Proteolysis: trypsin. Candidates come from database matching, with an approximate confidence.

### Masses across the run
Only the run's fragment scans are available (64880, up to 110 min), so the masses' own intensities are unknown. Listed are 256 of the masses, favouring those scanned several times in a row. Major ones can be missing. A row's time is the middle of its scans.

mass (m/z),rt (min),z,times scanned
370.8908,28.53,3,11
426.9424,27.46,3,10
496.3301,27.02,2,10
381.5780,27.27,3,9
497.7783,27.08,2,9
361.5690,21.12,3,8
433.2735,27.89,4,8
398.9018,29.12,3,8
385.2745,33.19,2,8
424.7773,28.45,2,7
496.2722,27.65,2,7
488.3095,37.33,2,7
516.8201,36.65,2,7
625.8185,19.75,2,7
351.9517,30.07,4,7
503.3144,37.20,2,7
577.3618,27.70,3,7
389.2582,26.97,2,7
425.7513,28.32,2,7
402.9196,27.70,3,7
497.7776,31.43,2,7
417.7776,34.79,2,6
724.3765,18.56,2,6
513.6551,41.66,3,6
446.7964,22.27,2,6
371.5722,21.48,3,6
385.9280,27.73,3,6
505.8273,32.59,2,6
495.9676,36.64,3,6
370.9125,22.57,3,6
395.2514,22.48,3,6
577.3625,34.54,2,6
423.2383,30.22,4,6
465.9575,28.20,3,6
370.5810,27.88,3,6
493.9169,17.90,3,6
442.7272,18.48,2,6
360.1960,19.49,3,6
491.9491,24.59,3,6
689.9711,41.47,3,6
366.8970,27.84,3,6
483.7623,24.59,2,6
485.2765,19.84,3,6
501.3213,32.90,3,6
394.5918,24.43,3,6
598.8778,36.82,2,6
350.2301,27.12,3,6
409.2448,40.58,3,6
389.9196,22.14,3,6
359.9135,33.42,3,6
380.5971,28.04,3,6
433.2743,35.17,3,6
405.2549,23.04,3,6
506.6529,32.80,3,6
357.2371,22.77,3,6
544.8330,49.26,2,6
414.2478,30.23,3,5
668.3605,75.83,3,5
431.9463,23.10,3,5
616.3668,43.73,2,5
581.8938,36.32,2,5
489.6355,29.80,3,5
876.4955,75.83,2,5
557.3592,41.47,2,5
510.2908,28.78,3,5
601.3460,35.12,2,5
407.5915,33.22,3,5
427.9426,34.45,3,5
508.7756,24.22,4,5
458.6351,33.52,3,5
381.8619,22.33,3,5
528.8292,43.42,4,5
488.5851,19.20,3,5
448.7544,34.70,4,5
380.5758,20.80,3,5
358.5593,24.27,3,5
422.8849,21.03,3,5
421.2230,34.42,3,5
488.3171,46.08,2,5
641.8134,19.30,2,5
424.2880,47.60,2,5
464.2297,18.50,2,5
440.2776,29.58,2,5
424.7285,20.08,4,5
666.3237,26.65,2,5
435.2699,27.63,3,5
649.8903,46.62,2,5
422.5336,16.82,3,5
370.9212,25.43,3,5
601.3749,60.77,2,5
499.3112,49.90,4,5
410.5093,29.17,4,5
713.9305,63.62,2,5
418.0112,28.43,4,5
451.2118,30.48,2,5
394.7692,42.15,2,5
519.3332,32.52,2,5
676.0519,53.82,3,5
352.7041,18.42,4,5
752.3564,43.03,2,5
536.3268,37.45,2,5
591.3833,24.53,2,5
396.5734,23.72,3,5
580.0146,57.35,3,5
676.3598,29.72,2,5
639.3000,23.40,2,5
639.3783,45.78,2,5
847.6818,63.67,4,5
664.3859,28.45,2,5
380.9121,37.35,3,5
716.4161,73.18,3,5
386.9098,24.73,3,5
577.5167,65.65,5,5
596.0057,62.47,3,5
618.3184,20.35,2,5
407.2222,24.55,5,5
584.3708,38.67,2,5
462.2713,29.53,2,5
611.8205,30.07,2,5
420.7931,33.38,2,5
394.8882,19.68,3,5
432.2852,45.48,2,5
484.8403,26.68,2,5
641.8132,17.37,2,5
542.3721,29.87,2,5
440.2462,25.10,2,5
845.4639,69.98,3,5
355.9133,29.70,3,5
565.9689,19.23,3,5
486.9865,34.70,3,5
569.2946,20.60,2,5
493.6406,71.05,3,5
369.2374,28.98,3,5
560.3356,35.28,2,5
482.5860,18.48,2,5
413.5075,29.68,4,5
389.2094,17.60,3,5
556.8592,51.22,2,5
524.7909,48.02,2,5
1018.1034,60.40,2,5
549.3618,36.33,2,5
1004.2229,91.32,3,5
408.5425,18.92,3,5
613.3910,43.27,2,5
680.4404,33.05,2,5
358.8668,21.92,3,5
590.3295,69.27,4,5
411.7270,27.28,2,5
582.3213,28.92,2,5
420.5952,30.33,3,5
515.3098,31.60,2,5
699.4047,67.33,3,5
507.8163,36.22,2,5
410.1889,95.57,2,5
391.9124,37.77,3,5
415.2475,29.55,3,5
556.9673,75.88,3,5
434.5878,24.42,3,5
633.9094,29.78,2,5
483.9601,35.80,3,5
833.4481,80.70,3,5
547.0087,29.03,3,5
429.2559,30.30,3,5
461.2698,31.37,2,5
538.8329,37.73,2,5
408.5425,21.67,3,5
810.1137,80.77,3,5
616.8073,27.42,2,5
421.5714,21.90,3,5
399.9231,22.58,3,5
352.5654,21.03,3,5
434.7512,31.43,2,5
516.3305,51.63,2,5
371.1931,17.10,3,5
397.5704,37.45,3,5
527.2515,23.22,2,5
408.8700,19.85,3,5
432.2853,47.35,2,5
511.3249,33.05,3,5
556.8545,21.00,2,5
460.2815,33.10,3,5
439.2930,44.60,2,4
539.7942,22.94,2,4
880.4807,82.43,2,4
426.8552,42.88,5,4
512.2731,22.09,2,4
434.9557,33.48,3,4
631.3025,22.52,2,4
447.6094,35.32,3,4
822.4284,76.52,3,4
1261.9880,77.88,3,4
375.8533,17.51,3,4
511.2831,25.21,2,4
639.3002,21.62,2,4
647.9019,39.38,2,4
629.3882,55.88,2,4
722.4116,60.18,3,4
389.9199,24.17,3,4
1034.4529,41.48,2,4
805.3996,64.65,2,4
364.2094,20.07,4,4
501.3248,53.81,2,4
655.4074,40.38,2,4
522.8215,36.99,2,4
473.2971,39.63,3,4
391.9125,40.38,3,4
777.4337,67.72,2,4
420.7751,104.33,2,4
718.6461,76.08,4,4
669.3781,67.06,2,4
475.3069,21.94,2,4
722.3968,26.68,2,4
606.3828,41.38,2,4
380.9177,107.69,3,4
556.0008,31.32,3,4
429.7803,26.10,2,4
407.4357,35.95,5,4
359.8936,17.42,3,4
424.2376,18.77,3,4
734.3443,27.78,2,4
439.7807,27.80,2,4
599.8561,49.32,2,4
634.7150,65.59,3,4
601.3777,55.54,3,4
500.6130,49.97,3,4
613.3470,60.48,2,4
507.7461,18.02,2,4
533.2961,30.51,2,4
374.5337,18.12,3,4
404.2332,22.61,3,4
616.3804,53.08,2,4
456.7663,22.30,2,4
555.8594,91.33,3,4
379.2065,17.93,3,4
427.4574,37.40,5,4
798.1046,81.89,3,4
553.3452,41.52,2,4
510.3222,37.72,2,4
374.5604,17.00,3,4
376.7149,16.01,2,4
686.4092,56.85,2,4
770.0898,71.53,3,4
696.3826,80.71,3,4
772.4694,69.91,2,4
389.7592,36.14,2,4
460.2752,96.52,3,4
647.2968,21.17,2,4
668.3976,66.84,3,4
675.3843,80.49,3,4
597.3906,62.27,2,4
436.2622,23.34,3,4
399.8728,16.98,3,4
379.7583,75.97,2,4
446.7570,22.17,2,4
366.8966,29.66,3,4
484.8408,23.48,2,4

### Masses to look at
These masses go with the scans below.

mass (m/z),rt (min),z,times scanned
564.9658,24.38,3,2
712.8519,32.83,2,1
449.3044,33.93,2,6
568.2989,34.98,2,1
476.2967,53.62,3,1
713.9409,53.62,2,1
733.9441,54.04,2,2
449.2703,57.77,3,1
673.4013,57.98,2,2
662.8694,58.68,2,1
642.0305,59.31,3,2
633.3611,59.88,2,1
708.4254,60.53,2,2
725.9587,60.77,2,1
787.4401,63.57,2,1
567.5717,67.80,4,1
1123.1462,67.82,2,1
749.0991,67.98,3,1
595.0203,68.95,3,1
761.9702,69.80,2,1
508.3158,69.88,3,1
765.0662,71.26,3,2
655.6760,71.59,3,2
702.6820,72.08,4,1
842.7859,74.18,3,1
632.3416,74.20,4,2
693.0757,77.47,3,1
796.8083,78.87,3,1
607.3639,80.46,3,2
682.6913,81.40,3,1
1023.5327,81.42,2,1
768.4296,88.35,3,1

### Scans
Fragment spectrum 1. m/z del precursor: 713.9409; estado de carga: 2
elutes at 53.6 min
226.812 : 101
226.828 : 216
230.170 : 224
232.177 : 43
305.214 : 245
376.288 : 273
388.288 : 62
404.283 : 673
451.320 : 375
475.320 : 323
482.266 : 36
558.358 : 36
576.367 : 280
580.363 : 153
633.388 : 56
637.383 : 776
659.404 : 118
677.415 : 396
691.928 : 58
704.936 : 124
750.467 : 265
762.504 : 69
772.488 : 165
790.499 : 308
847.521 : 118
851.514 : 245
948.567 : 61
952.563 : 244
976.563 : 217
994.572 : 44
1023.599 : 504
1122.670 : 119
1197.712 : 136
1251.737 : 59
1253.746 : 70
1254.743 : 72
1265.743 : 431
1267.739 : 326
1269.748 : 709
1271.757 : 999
Shortlist: {"[TMTpro]-VATTIGEK[TMTpro]": "firm"}
Assignments:
y1+ 451.320
y2+ 580.363
y3+ 637.383
y4+ 750.467
y5+ 851.514
y6+ 952.563
y7+ 1023.599
b1+ 404.283
b2+ 475.320
b3+ 576.367
b4+ 677.415
b5+ 790.499
b6+ 847.521
b7+ 976.563
b3-H2O+ 558.358
b4-H2O+ 659.404
b5-H2O+ 772.488
a1+ 376.288
a5+ 762.504
a7+ 948.567
precursor-H2O++ 704.936
intact tag 305.214

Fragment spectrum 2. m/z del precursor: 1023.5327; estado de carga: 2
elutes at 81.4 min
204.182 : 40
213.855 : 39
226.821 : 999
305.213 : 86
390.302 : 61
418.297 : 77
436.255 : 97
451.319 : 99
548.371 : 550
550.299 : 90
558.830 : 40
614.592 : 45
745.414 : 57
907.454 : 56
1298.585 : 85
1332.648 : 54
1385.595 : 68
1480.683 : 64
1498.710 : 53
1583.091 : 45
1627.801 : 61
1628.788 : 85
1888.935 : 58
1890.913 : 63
Shortlist: {"[TMTpro]-MNNGWDEFSIPK[TMTpro]": "firm"}
Assignments:
y1+ 451.319
y2+ 548.371
b1+ 436.255
b2+ 550.299
b5+ 907.454
b8+ 1298.585
b9+ 1385.595
b10+ 1498.710
b10-H2O+ 1480.683
intact tag 305.213

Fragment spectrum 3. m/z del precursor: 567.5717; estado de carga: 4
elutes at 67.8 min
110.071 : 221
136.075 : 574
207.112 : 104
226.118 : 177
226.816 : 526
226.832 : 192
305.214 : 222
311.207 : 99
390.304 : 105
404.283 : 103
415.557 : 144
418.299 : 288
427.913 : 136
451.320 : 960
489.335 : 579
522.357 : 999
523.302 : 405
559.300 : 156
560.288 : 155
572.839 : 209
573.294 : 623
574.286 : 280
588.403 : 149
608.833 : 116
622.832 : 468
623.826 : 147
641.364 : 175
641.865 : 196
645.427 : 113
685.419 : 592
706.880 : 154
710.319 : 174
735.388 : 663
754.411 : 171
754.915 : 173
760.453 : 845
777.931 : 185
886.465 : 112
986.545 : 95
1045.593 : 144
Shortlist: unidentified

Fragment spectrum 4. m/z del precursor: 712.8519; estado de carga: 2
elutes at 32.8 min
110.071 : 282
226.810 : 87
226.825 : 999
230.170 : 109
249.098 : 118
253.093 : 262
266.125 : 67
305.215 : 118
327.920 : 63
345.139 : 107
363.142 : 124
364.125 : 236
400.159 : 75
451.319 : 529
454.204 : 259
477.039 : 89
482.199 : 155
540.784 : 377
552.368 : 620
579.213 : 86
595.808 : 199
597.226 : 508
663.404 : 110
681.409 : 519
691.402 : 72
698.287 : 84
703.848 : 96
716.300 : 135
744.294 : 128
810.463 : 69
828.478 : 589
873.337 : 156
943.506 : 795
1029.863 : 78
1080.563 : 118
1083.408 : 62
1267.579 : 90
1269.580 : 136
Shortlist: {"TDQHDFETK[TMTpro]": "firm"}
Assignments:
y1+ 451.319
y2+ 552.368
y3+ 681.409
y4+ 828.478
y5+ 943.506
y6+ 1080.563
y6++ 540.784
b3+ 345.139
b4+ 482.199
b5+ 597.226
b6+ 744.294
b7+ 873.337
y3-H2O+ 663.404
y4-H2O+ 810.463
y7-H2O++ 595.808
b5-H2O+ 579.213
a4+ 454.204
a6+ 716.300
precursor-H2O++ 703.848
int. HD 253.093
int. QH 266.125
int. HDF 400.159
immonium H 110.071
intact tag 305.215

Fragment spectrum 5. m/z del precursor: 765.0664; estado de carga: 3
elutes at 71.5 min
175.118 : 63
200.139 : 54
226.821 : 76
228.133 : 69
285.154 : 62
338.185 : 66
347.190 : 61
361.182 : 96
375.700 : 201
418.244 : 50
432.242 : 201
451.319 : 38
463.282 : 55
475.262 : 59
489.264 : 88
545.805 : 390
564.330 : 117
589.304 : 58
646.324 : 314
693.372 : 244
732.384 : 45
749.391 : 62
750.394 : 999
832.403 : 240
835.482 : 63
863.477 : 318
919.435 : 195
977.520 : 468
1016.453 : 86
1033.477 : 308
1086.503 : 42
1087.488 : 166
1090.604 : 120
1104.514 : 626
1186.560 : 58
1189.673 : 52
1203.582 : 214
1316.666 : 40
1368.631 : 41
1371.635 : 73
Shortlist: {"[TMTpro]-GTTEGINLVANSWGNSNVR": "firm"}
Assignments:
y1+ 175.118
y4+ 475.262
y5+ 589.304
y6+ 646.324
y7+ 832.403
y8+ 919.435
y9+ 1033.477
y10+ 1104.514
y11+ 1203.582
y12+ 1316.666
b2+ 463.282
b3+ 564.330
b4+ 693.372
b5+ 750.394
b6+ 863.477
b7+ 977.520
b8+ 1090.604
b9+ 1189.673
y9-NH3+ 1016.453
y10-H2O+ 1086.503
y10-NH3+ 1087.488
y11-NH3+ 1186.560
b5-H2O+ 732.384
a6+ 835.482
int. IN-CO 200.139
int. IN 228.133
int. GIN 285.154

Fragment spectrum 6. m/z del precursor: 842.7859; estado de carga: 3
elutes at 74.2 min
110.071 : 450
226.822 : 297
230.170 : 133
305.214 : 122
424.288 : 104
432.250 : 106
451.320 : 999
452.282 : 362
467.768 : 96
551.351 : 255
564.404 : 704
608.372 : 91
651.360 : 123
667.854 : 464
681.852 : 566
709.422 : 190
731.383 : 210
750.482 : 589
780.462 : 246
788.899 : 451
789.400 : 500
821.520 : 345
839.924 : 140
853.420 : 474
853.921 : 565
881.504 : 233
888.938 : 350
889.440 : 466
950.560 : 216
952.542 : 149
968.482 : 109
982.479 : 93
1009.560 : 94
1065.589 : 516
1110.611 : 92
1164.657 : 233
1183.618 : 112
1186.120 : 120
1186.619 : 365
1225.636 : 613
Shortlist: {"[TMTpro]-FVGTATAGTDHVDEAWLK[TMTpro]": "firm"}
Assignments:
y1+ 451.320
y2+ 564.404
y3+ 750.482
y4+ 821.520
y5+ 950.560
y6+ 1065.589
y7+ 1164.657
y8++ 651.360
b1+ 452.282
b2+ 551.351
b3+ 608.372
b4+ 709.422
b5+ 780.462
b6+ 881.504
b7+ 952.542
b8+ 1009.560
b9+ 1110.611
b10+ 1225.636
b11++ 681.852
b12++ 731.383
b13++ 788.899
b14++ 853.420
b15++ 888.938
a1+ 424.288
immonium H 110.071
intact tag 305.214
b13++ iso1 789.400
b14++ iso1 853.921
b15++ iso1 889.440

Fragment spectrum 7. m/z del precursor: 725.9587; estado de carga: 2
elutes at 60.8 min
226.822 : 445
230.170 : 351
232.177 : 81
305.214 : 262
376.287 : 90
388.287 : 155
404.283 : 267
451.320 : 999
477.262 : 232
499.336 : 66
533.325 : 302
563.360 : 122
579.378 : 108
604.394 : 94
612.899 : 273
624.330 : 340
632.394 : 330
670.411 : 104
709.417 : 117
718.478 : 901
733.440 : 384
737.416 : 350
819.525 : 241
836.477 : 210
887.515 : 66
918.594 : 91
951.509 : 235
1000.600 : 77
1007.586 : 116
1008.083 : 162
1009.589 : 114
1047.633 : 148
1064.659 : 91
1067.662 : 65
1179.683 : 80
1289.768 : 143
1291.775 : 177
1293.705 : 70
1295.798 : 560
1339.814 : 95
Shortlist: {"[TMTpro]-VEVTPGLK[TMTpro]": "firm"}
Assignments:
y1+ 451.320
y4+ 718.478
y5+ 819.525
y6+ 918.594
y7+ 1047.633
b1+ 404.283
b2+ 533.325
b3+ 632.394
b4+ 733.440
b6+ 887.515
b7+ 1000.600
a1+ 376.287
a3+ 604.394
intact tag 305.214

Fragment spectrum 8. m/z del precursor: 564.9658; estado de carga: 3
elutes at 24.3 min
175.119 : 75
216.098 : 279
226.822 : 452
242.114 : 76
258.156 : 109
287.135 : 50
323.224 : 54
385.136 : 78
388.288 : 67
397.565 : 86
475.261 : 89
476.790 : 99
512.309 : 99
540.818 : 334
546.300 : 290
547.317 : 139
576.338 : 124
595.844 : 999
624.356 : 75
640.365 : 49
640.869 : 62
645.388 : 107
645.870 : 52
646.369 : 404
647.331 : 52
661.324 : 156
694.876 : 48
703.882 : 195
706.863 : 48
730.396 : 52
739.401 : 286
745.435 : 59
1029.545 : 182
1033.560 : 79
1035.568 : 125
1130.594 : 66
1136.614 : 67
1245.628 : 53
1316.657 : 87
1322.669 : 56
Shortlist: {"TNADTPK[TMTpro]DAQTAR": "firm"}
Assignments:
y1+ 175.119
y4+ 475.261
y5+ 546.300
y6+ 661.324
y7++ 547.317
y8++ 595.844
y9++ 646.369
y10++ 703.882
y11++ 739.401
b2+ 216.098
b3+ 287.135
y10-H2O++ 694.876
y11-H2O++ 730.396
b4-NH3+ 385.136
int. PK[TMTpro]D 645.388

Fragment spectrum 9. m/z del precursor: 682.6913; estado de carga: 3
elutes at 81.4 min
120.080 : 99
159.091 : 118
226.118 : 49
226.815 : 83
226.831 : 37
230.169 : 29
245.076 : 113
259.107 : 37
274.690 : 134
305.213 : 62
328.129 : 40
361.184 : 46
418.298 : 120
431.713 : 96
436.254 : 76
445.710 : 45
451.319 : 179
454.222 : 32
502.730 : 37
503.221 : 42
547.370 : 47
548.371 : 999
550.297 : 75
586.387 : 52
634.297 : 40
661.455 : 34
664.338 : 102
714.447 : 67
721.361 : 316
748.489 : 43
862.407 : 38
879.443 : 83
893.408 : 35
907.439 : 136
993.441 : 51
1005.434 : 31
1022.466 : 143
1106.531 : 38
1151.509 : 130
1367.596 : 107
The same neutral mass as scan 2, at another charge and at about the same time. The peaks in common include that scan's b1+, b2+, b5+, y1+ and y2+.
Shortlist: {"[TMTpro]-MNNGWDEFSIPK[TMTpro]": "firm"}
Assignments:
y1+ 451.319
y2+ 548.371
y2++ 274.690
y3+ 661.455
y4+ 748.489
b1+ 436.254
b2+ 550.297
b3+ 664.338
b4+ 721.361
b5+ 907.439
b6+ 1022.466
b7+ 1151.509
b6-NH3+ 1005.434
b9-H2O+ 1367.596
a5+ 879.443
int. DE 245.076
immonium F 120.080
immonium W 159.091
intact tag 305.213
Probably co-isolated: [TMTpro]-IPAQPQLMLDMEQAR [z=3] - b3+ 586.387, y5+ 634.297, b4+ 714.447, y7+ 862.407, y8+ 993.441, y9+ 1106.531

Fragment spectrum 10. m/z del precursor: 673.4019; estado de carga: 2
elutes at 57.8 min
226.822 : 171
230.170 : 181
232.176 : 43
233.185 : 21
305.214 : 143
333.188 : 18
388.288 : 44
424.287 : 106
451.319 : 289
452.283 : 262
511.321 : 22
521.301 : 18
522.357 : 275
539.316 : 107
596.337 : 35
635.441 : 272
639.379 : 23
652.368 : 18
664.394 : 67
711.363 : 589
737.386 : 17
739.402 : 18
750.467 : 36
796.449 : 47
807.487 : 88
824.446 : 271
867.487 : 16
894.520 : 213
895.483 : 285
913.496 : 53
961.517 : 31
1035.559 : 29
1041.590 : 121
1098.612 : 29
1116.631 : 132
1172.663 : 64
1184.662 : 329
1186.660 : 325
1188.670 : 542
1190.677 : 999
Shortlist: {"[TMTpro]-FSGDIAK[TMTpro]": "firm"}
Assignments:
y1+ 451.319
y2+ 522.357
y3+ 635.441
y4+ 750.467
y5+ 807.487
y6+ 894.520
b1+ 452.283
b2+ 539.316
b3+ 596.337
b4+ 711.363
b5+ 824.446
b6+ 895.483
b2-H2O+ 521.301
a1+ 424.287
a2+ 511.321
a5+ 796.449
a6+ 867.487
precursor-H2O++ 664.394
intact tag 305.214

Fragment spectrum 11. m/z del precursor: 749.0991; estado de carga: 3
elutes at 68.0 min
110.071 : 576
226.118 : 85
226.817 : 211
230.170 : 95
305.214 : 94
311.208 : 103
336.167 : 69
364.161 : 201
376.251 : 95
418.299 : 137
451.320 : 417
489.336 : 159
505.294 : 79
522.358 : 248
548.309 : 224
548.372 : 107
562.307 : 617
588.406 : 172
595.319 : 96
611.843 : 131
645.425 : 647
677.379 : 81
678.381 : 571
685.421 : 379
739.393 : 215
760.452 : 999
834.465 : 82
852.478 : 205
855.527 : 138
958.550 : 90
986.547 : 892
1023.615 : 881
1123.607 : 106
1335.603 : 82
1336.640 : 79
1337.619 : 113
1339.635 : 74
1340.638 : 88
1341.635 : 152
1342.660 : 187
Shortlist: {"[TMTpro]-LAVGDPEHVPAGIYAK[TMTpro]": "firm"}
Assignments:
y1+ 451.320
y2+ 522.358
y3+ 685.421
y5+ 855.527
y7+ 1023.615
b1+ 418.299
b2+ 489.336
b3+ 588.406
b4+ 645.425
b5+ 760.452
b7+ 986.547
b8+ 1123.607
b8++ 562.307
b9++ 611.843
a7+ 958.550
int. PAG 226.118
int. PEH 364.161
immonium H 110.071
intact tag 305.214

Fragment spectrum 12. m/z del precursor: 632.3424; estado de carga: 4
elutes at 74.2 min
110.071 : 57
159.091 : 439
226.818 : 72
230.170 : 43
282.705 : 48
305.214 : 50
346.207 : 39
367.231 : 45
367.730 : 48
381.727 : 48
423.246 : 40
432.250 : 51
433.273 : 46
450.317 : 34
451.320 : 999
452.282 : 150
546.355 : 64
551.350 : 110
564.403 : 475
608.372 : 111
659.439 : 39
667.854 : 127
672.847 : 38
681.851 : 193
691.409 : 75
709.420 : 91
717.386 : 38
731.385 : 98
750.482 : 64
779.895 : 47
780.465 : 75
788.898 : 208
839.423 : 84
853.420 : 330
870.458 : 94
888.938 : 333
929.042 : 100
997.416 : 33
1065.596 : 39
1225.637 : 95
The same neutral mass as scan 6, at another charge and at about the same time. Shared peaks include scan 6's b12++, b13++, b14++, b15++, y1+, y2+, y3+ and y6+.
Shortlist: {"[TMTpro]-FVGTATAGTDHVDEAWLK[TMTpro]": "firm"}
Assignments:
y1+ 451.320
y2+ 564.403
y2++ 282.705
y3+ 750.482
y6+ 1065.596
b1+ 452.282
b2+ 551.350
b3+ 608.372
b4+ 709.420
b10+ 1225.637
b11++ 681.851
b12++ 731.385
b13++ 788.898
b14++ 853.420
b15++ 888.938
y3-NH3++ 367.231
b4-H2O+ 691.409
b11-H2O++ 672.847
b13-H2O++ 779.895
immonium H 110.071
immonium W 159.091
intact tag 305.214

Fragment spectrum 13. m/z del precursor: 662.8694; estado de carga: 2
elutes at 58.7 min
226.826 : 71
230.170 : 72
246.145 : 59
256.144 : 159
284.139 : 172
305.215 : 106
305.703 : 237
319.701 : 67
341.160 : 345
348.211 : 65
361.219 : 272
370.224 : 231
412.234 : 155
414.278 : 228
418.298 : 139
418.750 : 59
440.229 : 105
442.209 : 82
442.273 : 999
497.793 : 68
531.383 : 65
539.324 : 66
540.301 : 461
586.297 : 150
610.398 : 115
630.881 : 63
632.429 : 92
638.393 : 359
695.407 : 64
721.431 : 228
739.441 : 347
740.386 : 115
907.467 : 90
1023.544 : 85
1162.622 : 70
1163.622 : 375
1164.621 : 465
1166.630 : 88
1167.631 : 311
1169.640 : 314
Shortlist: {"[TMTpro]-HPVTPWGVQ": "firm"}
Assignments:
y2+ 246.145
y5+ 586.297
b1+ 442.273
b2+ 539.324
b3+ 638.393
b4+ 739.441
b4++ 370.224
b5++ 418.750
b7++ 540.301
b4-H2O+ 721.431
b4-H2O++ 361.219
a1+ 414.278
a3+ 610.398
int. PW-CO 256.144
int. PW 284.139
int. PWG 341.160
int. PWGV 440.229
int. TPWG 442.209
intact tag 305.215

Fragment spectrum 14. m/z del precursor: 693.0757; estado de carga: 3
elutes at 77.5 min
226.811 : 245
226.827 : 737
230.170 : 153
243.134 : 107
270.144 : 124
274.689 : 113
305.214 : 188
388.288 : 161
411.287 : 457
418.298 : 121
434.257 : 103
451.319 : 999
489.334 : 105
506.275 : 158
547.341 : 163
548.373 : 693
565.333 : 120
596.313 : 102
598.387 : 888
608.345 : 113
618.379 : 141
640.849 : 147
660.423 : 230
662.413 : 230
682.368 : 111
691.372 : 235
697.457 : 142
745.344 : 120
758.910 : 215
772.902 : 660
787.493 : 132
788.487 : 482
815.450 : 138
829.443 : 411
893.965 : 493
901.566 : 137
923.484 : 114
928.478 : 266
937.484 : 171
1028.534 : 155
Shortlist: {"[TMTpro]-ALQ[Deamidated]LGIEASNINPK[TMTpro]": "firm"}
Assignments:
y1+ 451.319
y2+ 548.373
y2++ 274.689
y3+ 662.413
b2+ 489.334
b3+ 618.379
b5+ 788.487
b6+ 901.566
intact tag 305.214

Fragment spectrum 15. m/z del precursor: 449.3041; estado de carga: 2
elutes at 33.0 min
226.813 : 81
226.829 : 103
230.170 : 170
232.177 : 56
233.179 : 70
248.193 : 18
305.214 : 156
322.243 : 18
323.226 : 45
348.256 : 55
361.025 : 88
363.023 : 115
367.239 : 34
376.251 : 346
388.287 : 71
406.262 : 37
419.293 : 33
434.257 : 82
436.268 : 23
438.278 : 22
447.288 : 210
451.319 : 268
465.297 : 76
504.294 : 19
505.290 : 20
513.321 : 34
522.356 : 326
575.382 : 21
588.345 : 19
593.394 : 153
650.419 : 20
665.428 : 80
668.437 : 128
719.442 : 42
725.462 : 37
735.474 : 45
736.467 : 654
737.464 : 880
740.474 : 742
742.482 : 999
Shortlist: unassigned

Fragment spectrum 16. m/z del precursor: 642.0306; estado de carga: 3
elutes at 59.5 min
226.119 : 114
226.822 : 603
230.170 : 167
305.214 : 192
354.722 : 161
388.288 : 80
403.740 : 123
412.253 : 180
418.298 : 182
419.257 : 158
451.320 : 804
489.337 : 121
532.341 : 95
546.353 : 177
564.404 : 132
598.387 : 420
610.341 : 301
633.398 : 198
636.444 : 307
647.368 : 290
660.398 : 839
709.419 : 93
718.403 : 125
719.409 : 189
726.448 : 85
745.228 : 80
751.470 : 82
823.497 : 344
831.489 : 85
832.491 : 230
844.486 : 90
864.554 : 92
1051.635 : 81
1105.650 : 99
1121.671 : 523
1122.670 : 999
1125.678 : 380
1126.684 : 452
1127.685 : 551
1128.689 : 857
Shortlist: {"[TMTpro]-LAGNPSQEPQFK[TMTpro]": "firm"}
Assignments:
y1+ 451.320
y2+ 598.387
y3+ 726.448
y4+ 823.497
y4++ 412.253
b1+ 418.298
b2+ 489.337
b3+ 546.353
b4+ 660.398
b6+ 844.486
y3-NH3+ 709.419
y4-NH3++ 403.740
intact tag 305.214

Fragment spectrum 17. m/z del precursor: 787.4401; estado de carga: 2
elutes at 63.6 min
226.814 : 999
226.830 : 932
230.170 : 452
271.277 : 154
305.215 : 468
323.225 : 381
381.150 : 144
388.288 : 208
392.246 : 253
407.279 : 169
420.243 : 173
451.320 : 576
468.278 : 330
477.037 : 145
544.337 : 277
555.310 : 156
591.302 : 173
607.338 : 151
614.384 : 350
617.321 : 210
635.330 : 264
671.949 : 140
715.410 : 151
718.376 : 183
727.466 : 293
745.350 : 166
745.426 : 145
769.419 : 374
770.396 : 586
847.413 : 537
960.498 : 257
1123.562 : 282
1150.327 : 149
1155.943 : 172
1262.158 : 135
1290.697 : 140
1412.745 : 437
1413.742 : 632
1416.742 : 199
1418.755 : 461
Shortlist: {"[TMTpro]-SYYEIYK[TMTpro]": "firm"}
Assignments:
y1+ 451.320
y2+ 614.384
y3+ 727.466
b1+ 392.246
b2+ 555.310
b3+ 718.376
b4+ 847.413
b5+ 960.498
b6+ 1123.562
y4-NH3++ 420.243
intact tag 305.215

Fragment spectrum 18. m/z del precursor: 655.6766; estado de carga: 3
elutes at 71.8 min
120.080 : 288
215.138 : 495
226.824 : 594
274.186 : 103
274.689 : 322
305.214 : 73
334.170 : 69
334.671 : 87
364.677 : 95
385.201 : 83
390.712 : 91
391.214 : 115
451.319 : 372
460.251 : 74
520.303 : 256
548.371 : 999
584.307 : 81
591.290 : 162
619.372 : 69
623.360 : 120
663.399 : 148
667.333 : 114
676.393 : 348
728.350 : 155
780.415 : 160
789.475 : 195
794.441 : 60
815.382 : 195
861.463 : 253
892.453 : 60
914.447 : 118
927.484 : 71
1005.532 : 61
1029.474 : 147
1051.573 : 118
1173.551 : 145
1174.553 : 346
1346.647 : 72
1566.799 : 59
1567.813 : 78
Shortlist: {"[TMTpro]-TNVGLFDVSHMGEVR": "firm"}
Assignments:
y2+ 274.186
y4+ 460.251
y5+ 591.290
y6+ 728.350
y6++ 364.677
y7+ 815.382
y8+ 914.447
y9+ 1029.474
y12+ 1346.647
b2+ 520.303
b3+ 619.372
b4+ 676.393
b5+ 789.475
b7+ 1051.573
immonium F 120.080
intact tag 305.214

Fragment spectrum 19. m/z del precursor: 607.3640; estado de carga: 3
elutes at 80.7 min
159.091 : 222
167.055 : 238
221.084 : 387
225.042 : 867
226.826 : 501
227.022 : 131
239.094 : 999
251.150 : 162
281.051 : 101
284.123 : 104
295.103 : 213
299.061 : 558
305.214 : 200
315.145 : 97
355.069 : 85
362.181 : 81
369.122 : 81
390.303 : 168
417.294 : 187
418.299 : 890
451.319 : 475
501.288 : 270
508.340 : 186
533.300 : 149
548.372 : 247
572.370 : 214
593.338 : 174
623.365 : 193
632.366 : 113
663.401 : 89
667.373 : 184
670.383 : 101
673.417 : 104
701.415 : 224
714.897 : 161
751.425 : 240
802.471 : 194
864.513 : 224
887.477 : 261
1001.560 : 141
Shortlist: {"[TMTpro]-NNVIGLLEDPK[TMTpro]": "firm"}
Assignments:
y1+ 451.319
y2+ 548.372
y3+ 663.401
y10++ 701.415
b2+ 533.300
b3+ 632.366
b5+ 802.471
y6-NH3++ 501.288
intact tag 305.214
Probably co-isolated: [TMTpro]-LPGEEGLWQIHLQDGK[TMTpro] [z=4] - y2+ 508.340, b3+ 572.370, y3+ 623.365, y4+ 751.425, y5+ 864.513, b6+ 887.477

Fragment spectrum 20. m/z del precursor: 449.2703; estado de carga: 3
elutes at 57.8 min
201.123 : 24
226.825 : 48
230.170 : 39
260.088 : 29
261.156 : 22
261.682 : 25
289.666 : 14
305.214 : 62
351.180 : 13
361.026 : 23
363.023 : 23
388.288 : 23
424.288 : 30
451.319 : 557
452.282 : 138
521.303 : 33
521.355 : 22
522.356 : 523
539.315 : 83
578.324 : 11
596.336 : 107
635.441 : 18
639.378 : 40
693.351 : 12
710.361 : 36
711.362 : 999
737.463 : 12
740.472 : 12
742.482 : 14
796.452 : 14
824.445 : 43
Same neutral mass as scan 10, at another charge and at about the same time. Recurring here: that scan's b1+, b2+, b3+, b4+, b5+, y1+, y2+ and y3+.
Shortlist: {"[TMTpro]-FSGDIAK[TMTpro]": "firm"}
Assignments:
y1+ 451.319
y2+ 522.356
y2++ 261.682
y3+ 635.441
b1+ 452.282
b2+ 539.315
b3+ 596.336
b4+ 711.362
b5+ 824.445
b2-H2O+ 521.303
b3-H2O+ 578.324
b4-H2O+ 693.351
a1+ 424.288
a5+ 796.452
int. SGD 260.088
intact tag 305.214

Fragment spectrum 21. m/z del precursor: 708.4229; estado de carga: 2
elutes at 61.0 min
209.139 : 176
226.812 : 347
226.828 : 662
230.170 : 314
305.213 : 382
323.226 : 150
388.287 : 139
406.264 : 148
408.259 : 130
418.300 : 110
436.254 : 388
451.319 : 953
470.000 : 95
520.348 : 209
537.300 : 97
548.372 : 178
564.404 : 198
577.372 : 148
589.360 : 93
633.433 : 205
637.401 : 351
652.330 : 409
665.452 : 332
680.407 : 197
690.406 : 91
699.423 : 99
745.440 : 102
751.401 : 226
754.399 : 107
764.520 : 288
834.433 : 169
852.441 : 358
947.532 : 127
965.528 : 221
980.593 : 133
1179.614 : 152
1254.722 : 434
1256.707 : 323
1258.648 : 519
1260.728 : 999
Shortlist: {"[TMTpro]-MTDVTIK[TMTpro]": "firm"}
Assignments:
y1+ 451.319
y2+ 564.404
y3+ 665.452
y4+ 764.520
y6+ 980.593
b1+ 436.254
b2+ 537.300
b3+ 652.330
b4+ 751.401
b5+ 852.441
b6+ 965.528
b5-H2O+ 834.433
a1+ 408.259
precursor-H2O++ 699.423
intact tag 305.213

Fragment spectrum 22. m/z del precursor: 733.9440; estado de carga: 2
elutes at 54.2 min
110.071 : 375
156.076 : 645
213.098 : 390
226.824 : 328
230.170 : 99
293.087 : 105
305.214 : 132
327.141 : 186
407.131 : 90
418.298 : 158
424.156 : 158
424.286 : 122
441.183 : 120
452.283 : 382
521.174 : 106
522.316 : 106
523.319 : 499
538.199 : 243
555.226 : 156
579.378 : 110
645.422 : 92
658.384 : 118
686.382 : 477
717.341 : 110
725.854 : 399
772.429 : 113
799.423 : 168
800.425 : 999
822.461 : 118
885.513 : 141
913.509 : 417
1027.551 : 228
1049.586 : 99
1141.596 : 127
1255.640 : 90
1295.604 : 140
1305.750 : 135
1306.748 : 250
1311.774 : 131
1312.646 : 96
Shortlist: {"[TMTpro]-LAGVGADAGK[TMTpro]": "good"}
Assignments:
y3+ 579.378
y6+ 822.461
y9+ 1049.586
b1+ 418.298
b4+ 645.422
intact tag 305.214

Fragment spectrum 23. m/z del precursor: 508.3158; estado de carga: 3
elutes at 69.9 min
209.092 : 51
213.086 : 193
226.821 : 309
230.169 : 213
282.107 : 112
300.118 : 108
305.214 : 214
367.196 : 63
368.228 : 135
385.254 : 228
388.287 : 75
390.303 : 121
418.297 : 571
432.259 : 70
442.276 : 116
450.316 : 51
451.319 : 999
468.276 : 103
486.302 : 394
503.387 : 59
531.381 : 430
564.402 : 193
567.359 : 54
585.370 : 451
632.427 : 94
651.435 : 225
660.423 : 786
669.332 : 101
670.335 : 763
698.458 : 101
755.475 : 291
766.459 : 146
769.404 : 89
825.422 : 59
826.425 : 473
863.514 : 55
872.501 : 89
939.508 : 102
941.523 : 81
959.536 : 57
Shortlist: {"[TMTpro]-LIEPDSLK[TMTpro]": "good", "[TMTpro]-IIEPDSLK[TMTpro]": "speculative"}
Assignments under the best match:
y1+ 451.319
y2+ 564.402
y3+ 651.435
y4+ 766.459
y5+ 863.514
y5++ 432.259
b1+ 418.297
b2+ 531.381
b3+ 660.423
b5+ 872.501
b6+ 959.536
b6-H2O+ 941.523
a1+ 390.303
a2+ 503.387
a3+ 632.427
int. PD 213.086
int. PDS-H2O 282.107
int. PDS 300.118
intact tag 305.214
Probably co-isolated: [TMTpro]-YSDVGLVTPLR [z=3] - y3+ 385.254, y4+ 486.302, y5+ 585.370, b3+ 670.335, y6+ 698.458, y7+ 755.475, b4+ 769.404, b5+ 826.425, b6+ 939.508

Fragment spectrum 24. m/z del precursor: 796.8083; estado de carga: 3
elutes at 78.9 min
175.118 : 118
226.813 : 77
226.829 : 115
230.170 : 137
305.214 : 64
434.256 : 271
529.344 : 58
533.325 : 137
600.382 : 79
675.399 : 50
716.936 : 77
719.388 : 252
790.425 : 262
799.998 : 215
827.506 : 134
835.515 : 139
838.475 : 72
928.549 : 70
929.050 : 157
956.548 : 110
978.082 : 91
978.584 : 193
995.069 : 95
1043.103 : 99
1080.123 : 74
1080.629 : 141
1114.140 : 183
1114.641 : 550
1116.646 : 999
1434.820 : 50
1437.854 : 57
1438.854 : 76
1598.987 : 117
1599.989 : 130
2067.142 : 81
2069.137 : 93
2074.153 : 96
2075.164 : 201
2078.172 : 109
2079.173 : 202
Shortlist: {"[TMTpro]-EVGEAPLK[TMTpro]ENLAAGLLR": "firm"}
Assignments:
y1+ 175.118
y5+ 529.344
y6+ 600.382
y8+ 827.506
y9+ 956.548
y12+ 1598.987
y12++ 799.998
y13++ 835.515
y15++ 928.549
y16++ 978.082
b1+ 434.256
b2+ 533.325
b4+ 719.388
b5+ 790.425
b8++ 716.936
b10++ 838.475
intact tag 305.214
y16++ iso1 978.584
y12+ iso1 1599.989

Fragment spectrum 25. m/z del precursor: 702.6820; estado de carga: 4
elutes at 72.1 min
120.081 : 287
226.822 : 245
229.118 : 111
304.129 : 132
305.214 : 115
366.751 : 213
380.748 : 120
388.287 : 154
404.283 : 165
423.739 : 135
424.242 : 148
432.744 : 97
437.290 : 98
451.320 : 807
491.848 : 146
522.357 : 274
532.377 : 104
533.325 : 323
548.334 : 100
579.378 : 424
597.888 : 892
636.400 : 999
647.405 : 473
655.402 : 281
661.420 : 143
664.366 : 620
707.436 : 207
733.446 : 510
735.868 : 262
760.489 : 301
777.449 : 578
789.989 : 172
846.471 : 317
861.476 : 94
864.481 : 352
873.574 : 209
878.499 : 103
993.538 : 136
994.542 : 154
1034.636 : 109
Shortlist: {"VK[TMTpro]DIIVEQLGVDPDK[TMTpro]VK[TMTpro]": "firm"}
Assignments:
y1+ 451.320
y3++ 491.848
y5++ 597.888
y6++ 655.402
y8++ 733.446
y9++ 789.989
b2+ 532.377
b3+ 647.405
b4+ 760.489
b4++ 380.748
b5+ 873.574
b5++ 437.290
int. K[TMTpro]DI 661.420
intact tag 305.214

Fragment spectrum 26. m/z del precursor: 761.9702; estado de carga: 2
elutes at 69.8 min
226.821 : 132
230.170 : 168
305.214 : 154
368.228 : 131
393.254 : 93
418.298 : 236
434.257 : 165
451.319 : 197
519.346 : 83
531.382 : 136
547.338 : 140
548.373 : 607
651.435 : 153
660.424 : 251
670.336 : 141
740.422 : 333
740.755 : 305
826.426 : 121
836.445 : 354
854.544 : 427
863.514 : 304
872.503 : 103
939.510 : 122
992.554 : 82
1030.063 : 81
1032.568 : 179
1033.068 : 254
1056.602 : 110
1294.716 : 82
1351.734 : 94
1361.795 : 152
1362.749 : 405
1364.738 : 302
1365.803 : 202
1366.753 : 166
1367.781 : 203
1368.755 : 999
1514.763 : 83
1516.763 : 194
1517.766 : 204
Same neutral mass as scan 23, at another charge and at about the same time. Shared peaks include scan 23's b1+, b2+, b3+, b5+, y1+, y3+ and y5+.
Shortlist: {"[TMTpro]-LIEPDSLK[TMTpro]": "good", "[TMTpro]-IIEPDSLK[TMTpro]": "speculative"}
Assignments under the best match:
y1+ 451.319
y3+ 651.435
y5+ 863.514
y6+ 992.554
b1+ 418.298
b2+ 531.382
b3+ 660.424
b5+ 872.503
intact tag 305.214
Probably co-isolated: [TMTpro]-YSDVGLVTPLR [z=2] - b3+ 670.336, b5+ 826.426, y8+ 854.544, b6+ 939.510, y10+ 1056.602

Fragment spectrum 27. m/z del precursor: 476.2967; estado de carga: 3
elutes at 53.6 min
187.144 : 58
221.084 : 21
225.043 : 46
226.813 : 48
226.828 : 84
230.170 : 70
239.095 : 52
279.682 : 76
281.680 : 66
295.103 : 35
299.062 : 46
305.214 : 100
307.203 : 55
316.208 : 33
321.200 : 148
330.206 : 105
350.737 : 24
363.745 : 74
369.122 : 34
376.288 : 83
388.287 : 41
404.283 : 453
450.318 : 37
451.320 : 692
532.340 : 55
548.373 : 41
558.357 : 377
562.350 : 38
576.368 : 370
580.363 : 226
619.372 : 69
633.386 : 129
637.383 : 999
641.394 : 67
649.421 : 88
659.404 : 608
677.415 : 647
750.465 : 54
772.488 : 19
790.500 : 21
The same neutral mass as scan 1, at another charge and at about the same time. Shared peaks include scan 1's b1+, b3+, b4+, b5+, y1+, y2+, y3+ and y4+.
Shortlist: {"[TMTpro]-VATTIGEK[TMTpro]": "firm"}
Assignments:
y1+ 451.320
y2+ 580.363
y3+ 637.383
y4+ 750.465
b1+ 404.283
b3+ 576.368
b4+ 677.415
b5+ 790.500
y2-H2O+ 562.350
y2-H2O++ 281.680
y3-H2O+ 619.372
b3-H2O+ 558.357
b4-H2O+ 659.404
b5-H2O+ 772.488
a1+ 376.288
a3+ 548.373
a4+ 649.421
intact tag 305.214

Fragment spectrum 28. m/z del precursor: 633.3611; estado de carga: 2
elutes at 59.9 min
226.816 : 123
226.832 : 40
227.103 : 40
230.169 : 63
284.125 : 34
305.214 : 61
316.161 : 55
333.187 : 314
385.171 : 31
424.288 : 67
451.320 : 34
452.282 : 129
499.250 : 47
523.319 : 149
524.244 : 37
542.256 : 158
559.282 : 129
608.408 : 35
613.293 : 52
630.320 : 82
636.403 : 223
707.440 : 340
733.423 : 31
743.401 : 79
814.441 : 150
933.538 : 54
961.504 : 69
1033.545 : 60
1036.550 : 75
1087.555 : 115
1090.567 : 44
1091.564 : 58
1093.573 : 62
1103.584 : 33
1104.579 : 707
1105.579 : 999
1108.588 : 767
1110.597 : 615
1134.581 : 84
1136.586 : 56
Shortlist: {"[TMTpro]-FALAPEGTR": "firm"}
Assignments:
y3+ 333.187
y5+ 559.282
y6+ 630.320
y7+ 743.401
y8+ 814.441
b1+ 452.282
b2+ 523.319
b3+ 636.403
b4+ 707.440
b6+ 933.538
y3-NH3+ 316.161
y5-NH3+ 542.256
y6-NH3+ 613.293
a1+ 424.288
a3+ 608.408
int. PEG 284.125
int. PEGT 385.171
intact tag 305.214

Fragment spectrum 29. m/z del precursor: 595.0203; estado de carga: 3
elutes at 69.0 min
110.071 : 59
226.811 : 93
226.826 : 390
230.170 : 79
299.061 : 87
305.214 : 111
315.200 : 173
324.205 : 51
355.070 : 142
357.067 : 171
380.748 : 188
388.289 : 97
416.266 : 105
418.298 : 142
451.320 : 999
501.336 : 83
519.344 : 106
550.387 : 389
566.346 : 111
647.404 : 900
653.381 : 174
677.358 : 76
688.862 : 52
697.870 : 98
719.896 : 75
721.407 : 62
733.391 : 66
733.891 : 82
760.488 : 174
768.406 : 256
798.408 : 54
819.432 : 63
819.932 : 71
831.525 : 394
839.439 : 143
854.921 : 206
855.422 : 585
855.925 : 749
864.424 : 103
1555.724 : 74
Shortlist: {"[TMTpro]-LTQIAIADSDK[TMTpro]": "firm"}
Assignments:
y1+ 451.320
y2+ 566.346
y3+ 653.381
y4+ 768.406
y5+ 839.439
b1+ 418.298
b2+ 519.344
b3+ 647.404
b4+ 760.488
b5+ 831.525
b2-H2O+ 501.336
intact tag 305.214

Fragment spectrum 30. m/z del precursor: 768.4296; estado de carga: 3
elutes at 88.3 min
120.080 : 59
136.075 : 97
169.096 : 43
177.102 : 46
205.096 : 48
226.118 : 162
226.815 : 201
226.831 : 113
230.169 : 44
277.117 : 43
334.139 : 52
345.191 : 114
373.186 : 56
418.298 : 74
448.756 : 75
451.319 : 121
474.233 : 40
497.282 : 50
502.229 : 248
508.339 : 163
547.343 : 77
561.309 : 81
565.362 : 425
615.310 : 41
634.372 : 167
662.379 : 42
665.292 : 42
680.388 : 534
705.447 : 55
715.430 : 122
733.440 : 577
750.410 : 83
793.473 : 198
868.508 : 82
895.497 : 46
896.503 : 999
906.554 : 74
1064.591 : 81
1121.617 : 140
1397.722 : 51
Shortlist: {"[TMTpro]-LESVYPAGFELLDGGK[TMTpro]": "firm"}
Assignments:
y1+ 451.319
y2+ 508.339
y3+ 565.362
y4+ 680.388
y5+ 793.473
y6+ 906.554
b1+ 418.298
b2+ 547.343
b3+ 634.372
b4+ 733.440
b5+ 896.503
b7+ 1064.591
b8+ 1121.617
b10+ 1397.722
y4-H2O+ 662.379
b4-H2O+ 715.430
a4+ 705.447
a5+ 868.508
int. PA 169.096
int. GF-CO 177.102
int. GF 205.096
int. PAG 226.118
int. FE 277.117
int. GFE 334.139
int. PAGF 373.186
int. PAGFE 502.229
int. PAGFEL 615.310
immonium F 120.080
immonium Y 136.075

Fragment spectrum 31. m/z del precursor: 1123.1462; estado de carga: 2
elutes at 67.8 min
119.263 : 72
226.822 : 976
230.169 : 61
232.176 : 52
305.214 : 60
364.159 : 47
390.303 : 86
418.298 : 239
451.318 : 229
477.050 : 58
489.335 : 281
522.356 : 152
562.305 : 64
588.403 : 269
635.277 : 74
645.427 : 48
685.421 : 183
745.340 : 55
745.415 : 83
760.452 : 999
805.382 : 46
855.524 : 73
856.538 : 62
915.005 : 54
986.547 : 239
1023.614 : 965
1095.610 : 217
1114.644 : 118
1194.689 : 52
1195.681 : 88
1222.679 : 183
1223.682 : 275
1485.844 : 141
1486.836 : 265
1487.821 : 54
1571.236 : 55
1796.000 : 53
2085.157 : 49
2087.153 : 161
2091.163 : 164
Same neutral mass as scan 11, at another charge and at about the same time. Shared peaks include that scan's b5+, b7+, b8++, y1+, y2+, y3+, y5+ and y7+.
Shortlist: {"[TMTpro]-LAVGDPEHVPAGIYAK[TMTpro]": "firm"}
Assignments:
y1+ 451.318
y2+ 522.356
y3+ 685.421
y5+ 855.524
y7+ 1023.614
y11+ 1485.844
b1+ 418.298
b2+ 489.335
b3+ 588.403
b4+ 645.427
b5+ 760.452
b7+ 986.547
b8++ 562.305
b9+ 1222.679
a1+ 390.303
int. PEH 364.159
intact tag 305.214
b9+ iso1 1223.682

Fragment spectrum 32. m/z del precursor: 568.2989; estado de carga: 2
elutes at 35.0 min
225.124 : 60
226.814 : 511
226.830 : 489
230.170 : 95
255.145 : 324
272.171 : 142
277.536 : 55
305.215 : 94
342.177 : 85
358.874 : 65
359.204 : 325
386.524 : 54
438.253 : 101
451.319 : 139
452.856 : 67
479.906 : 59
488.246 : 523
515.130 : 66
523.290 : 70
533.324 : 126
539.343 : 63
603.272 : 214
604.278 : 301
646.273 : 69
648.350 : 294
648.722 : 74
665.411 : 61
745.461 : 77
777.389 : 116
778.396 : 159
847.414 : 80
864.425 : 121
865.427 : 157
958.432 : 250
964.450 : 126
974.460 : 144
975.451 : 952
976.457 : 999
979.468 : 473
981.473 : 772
Shortlist: {"[TMTpro]-IDDESPR": "good"}
Assignments:
y2+ 272.171
y3+ 359.204
y4+ 488.246
y5+ 603.272
b2+ 533.324
b3+ 648.350
b4+ 777.389
b5+ 864.425
y2-NH3+ 255.145
y3-NH3+ 342.177
intact tag 305.215

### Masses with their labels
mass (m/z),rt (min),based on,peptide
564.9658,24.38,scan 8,TNADTPK[TMTpro]DAQTAR
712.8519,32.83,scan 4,TDQHDFETK[TMTpro]
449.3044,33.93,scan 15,unlabelled
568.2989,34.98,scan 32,[TMTpro]-IDDESPR
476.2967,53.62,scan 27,[TMTpro]-VATTIGEK[TMTpro]
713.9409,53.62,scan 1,[TMTpro]-VATTIGEK[TMTpro]
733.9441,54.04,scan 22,[TMTpro]-LAGVGADAGK[TMTpro]
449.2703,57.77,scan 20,[TMTpro]-FSGDIAK[TMTpro]
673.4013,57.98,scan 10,[TMTpro]-FSGDIAK[TMTpro]
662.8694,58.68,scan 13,[TMTpro]-HPVTPWGVQ
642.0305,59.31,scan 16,[TMTpro]-LAGNPSQEPQFK[TMTpro]
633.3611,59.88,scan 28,[TMTpro]-FALAPEGTR
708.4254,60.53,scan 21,[TMTpro]-MTDVTIK[TMTpro]
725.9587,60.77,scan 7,[TMTpro]-VEVTPGLK[TMTpro]
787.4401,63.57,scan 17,[TMTpro]-SYYEIYK[TMTpro]
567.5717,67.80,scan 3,unlabelled
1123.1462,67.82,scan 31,[TMTpro]-LAVGDPEHVPAGIYAK[TMTpro]
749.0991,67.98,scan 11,[TMTpro]-LAVGDPEHVPAGIYAK[TMTpro]
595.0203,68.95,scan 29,[TMTpro]-LTQIAIADSDK[TMTpro]
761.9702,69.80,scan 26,[TMTpro]-LIEPDSLK[TMTpro]
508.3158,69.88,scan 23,[TMTpro]-LIEPDSLK[TMTpro]
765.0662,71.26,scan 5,[TMTpro]-GTTEGINLVANSWGNSNVR
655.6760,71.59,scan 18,[TMTpro]-TNVGLFDVSHMGEVR
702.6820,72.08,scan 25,VK[TMTpro]DIIVEQLGVDPDK[TMTpro]VK[TMTpro]
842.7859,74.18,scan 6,[TMTpro]-FVGTATAGTDHVDEAWLK[TMTpro]
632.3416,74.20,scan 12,[TMTpro]-FVGTATAGTDHVDEAWLK[TMTpro]
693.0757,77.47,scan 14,[TMTpro]-ALQ[Deamidated]LGIEASNINPK[TMTpro]
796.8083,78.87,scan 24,[TMTpro]-EVGEAPLK[TMTpro]ENLAAGLLR
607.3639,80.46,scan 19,[TMTpro]-NNVIGLLEDPK[TMTpro]
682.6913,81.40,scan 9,[TMTpro]-MNNGWDEFSIPK[TMTpro]
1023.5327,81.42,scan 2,[TMTpro]-MNNGWDEFSIPK[TMTpro]
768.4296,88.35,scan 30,[TMTpro]-LESVYPAGFELLDGGK[TMTpro]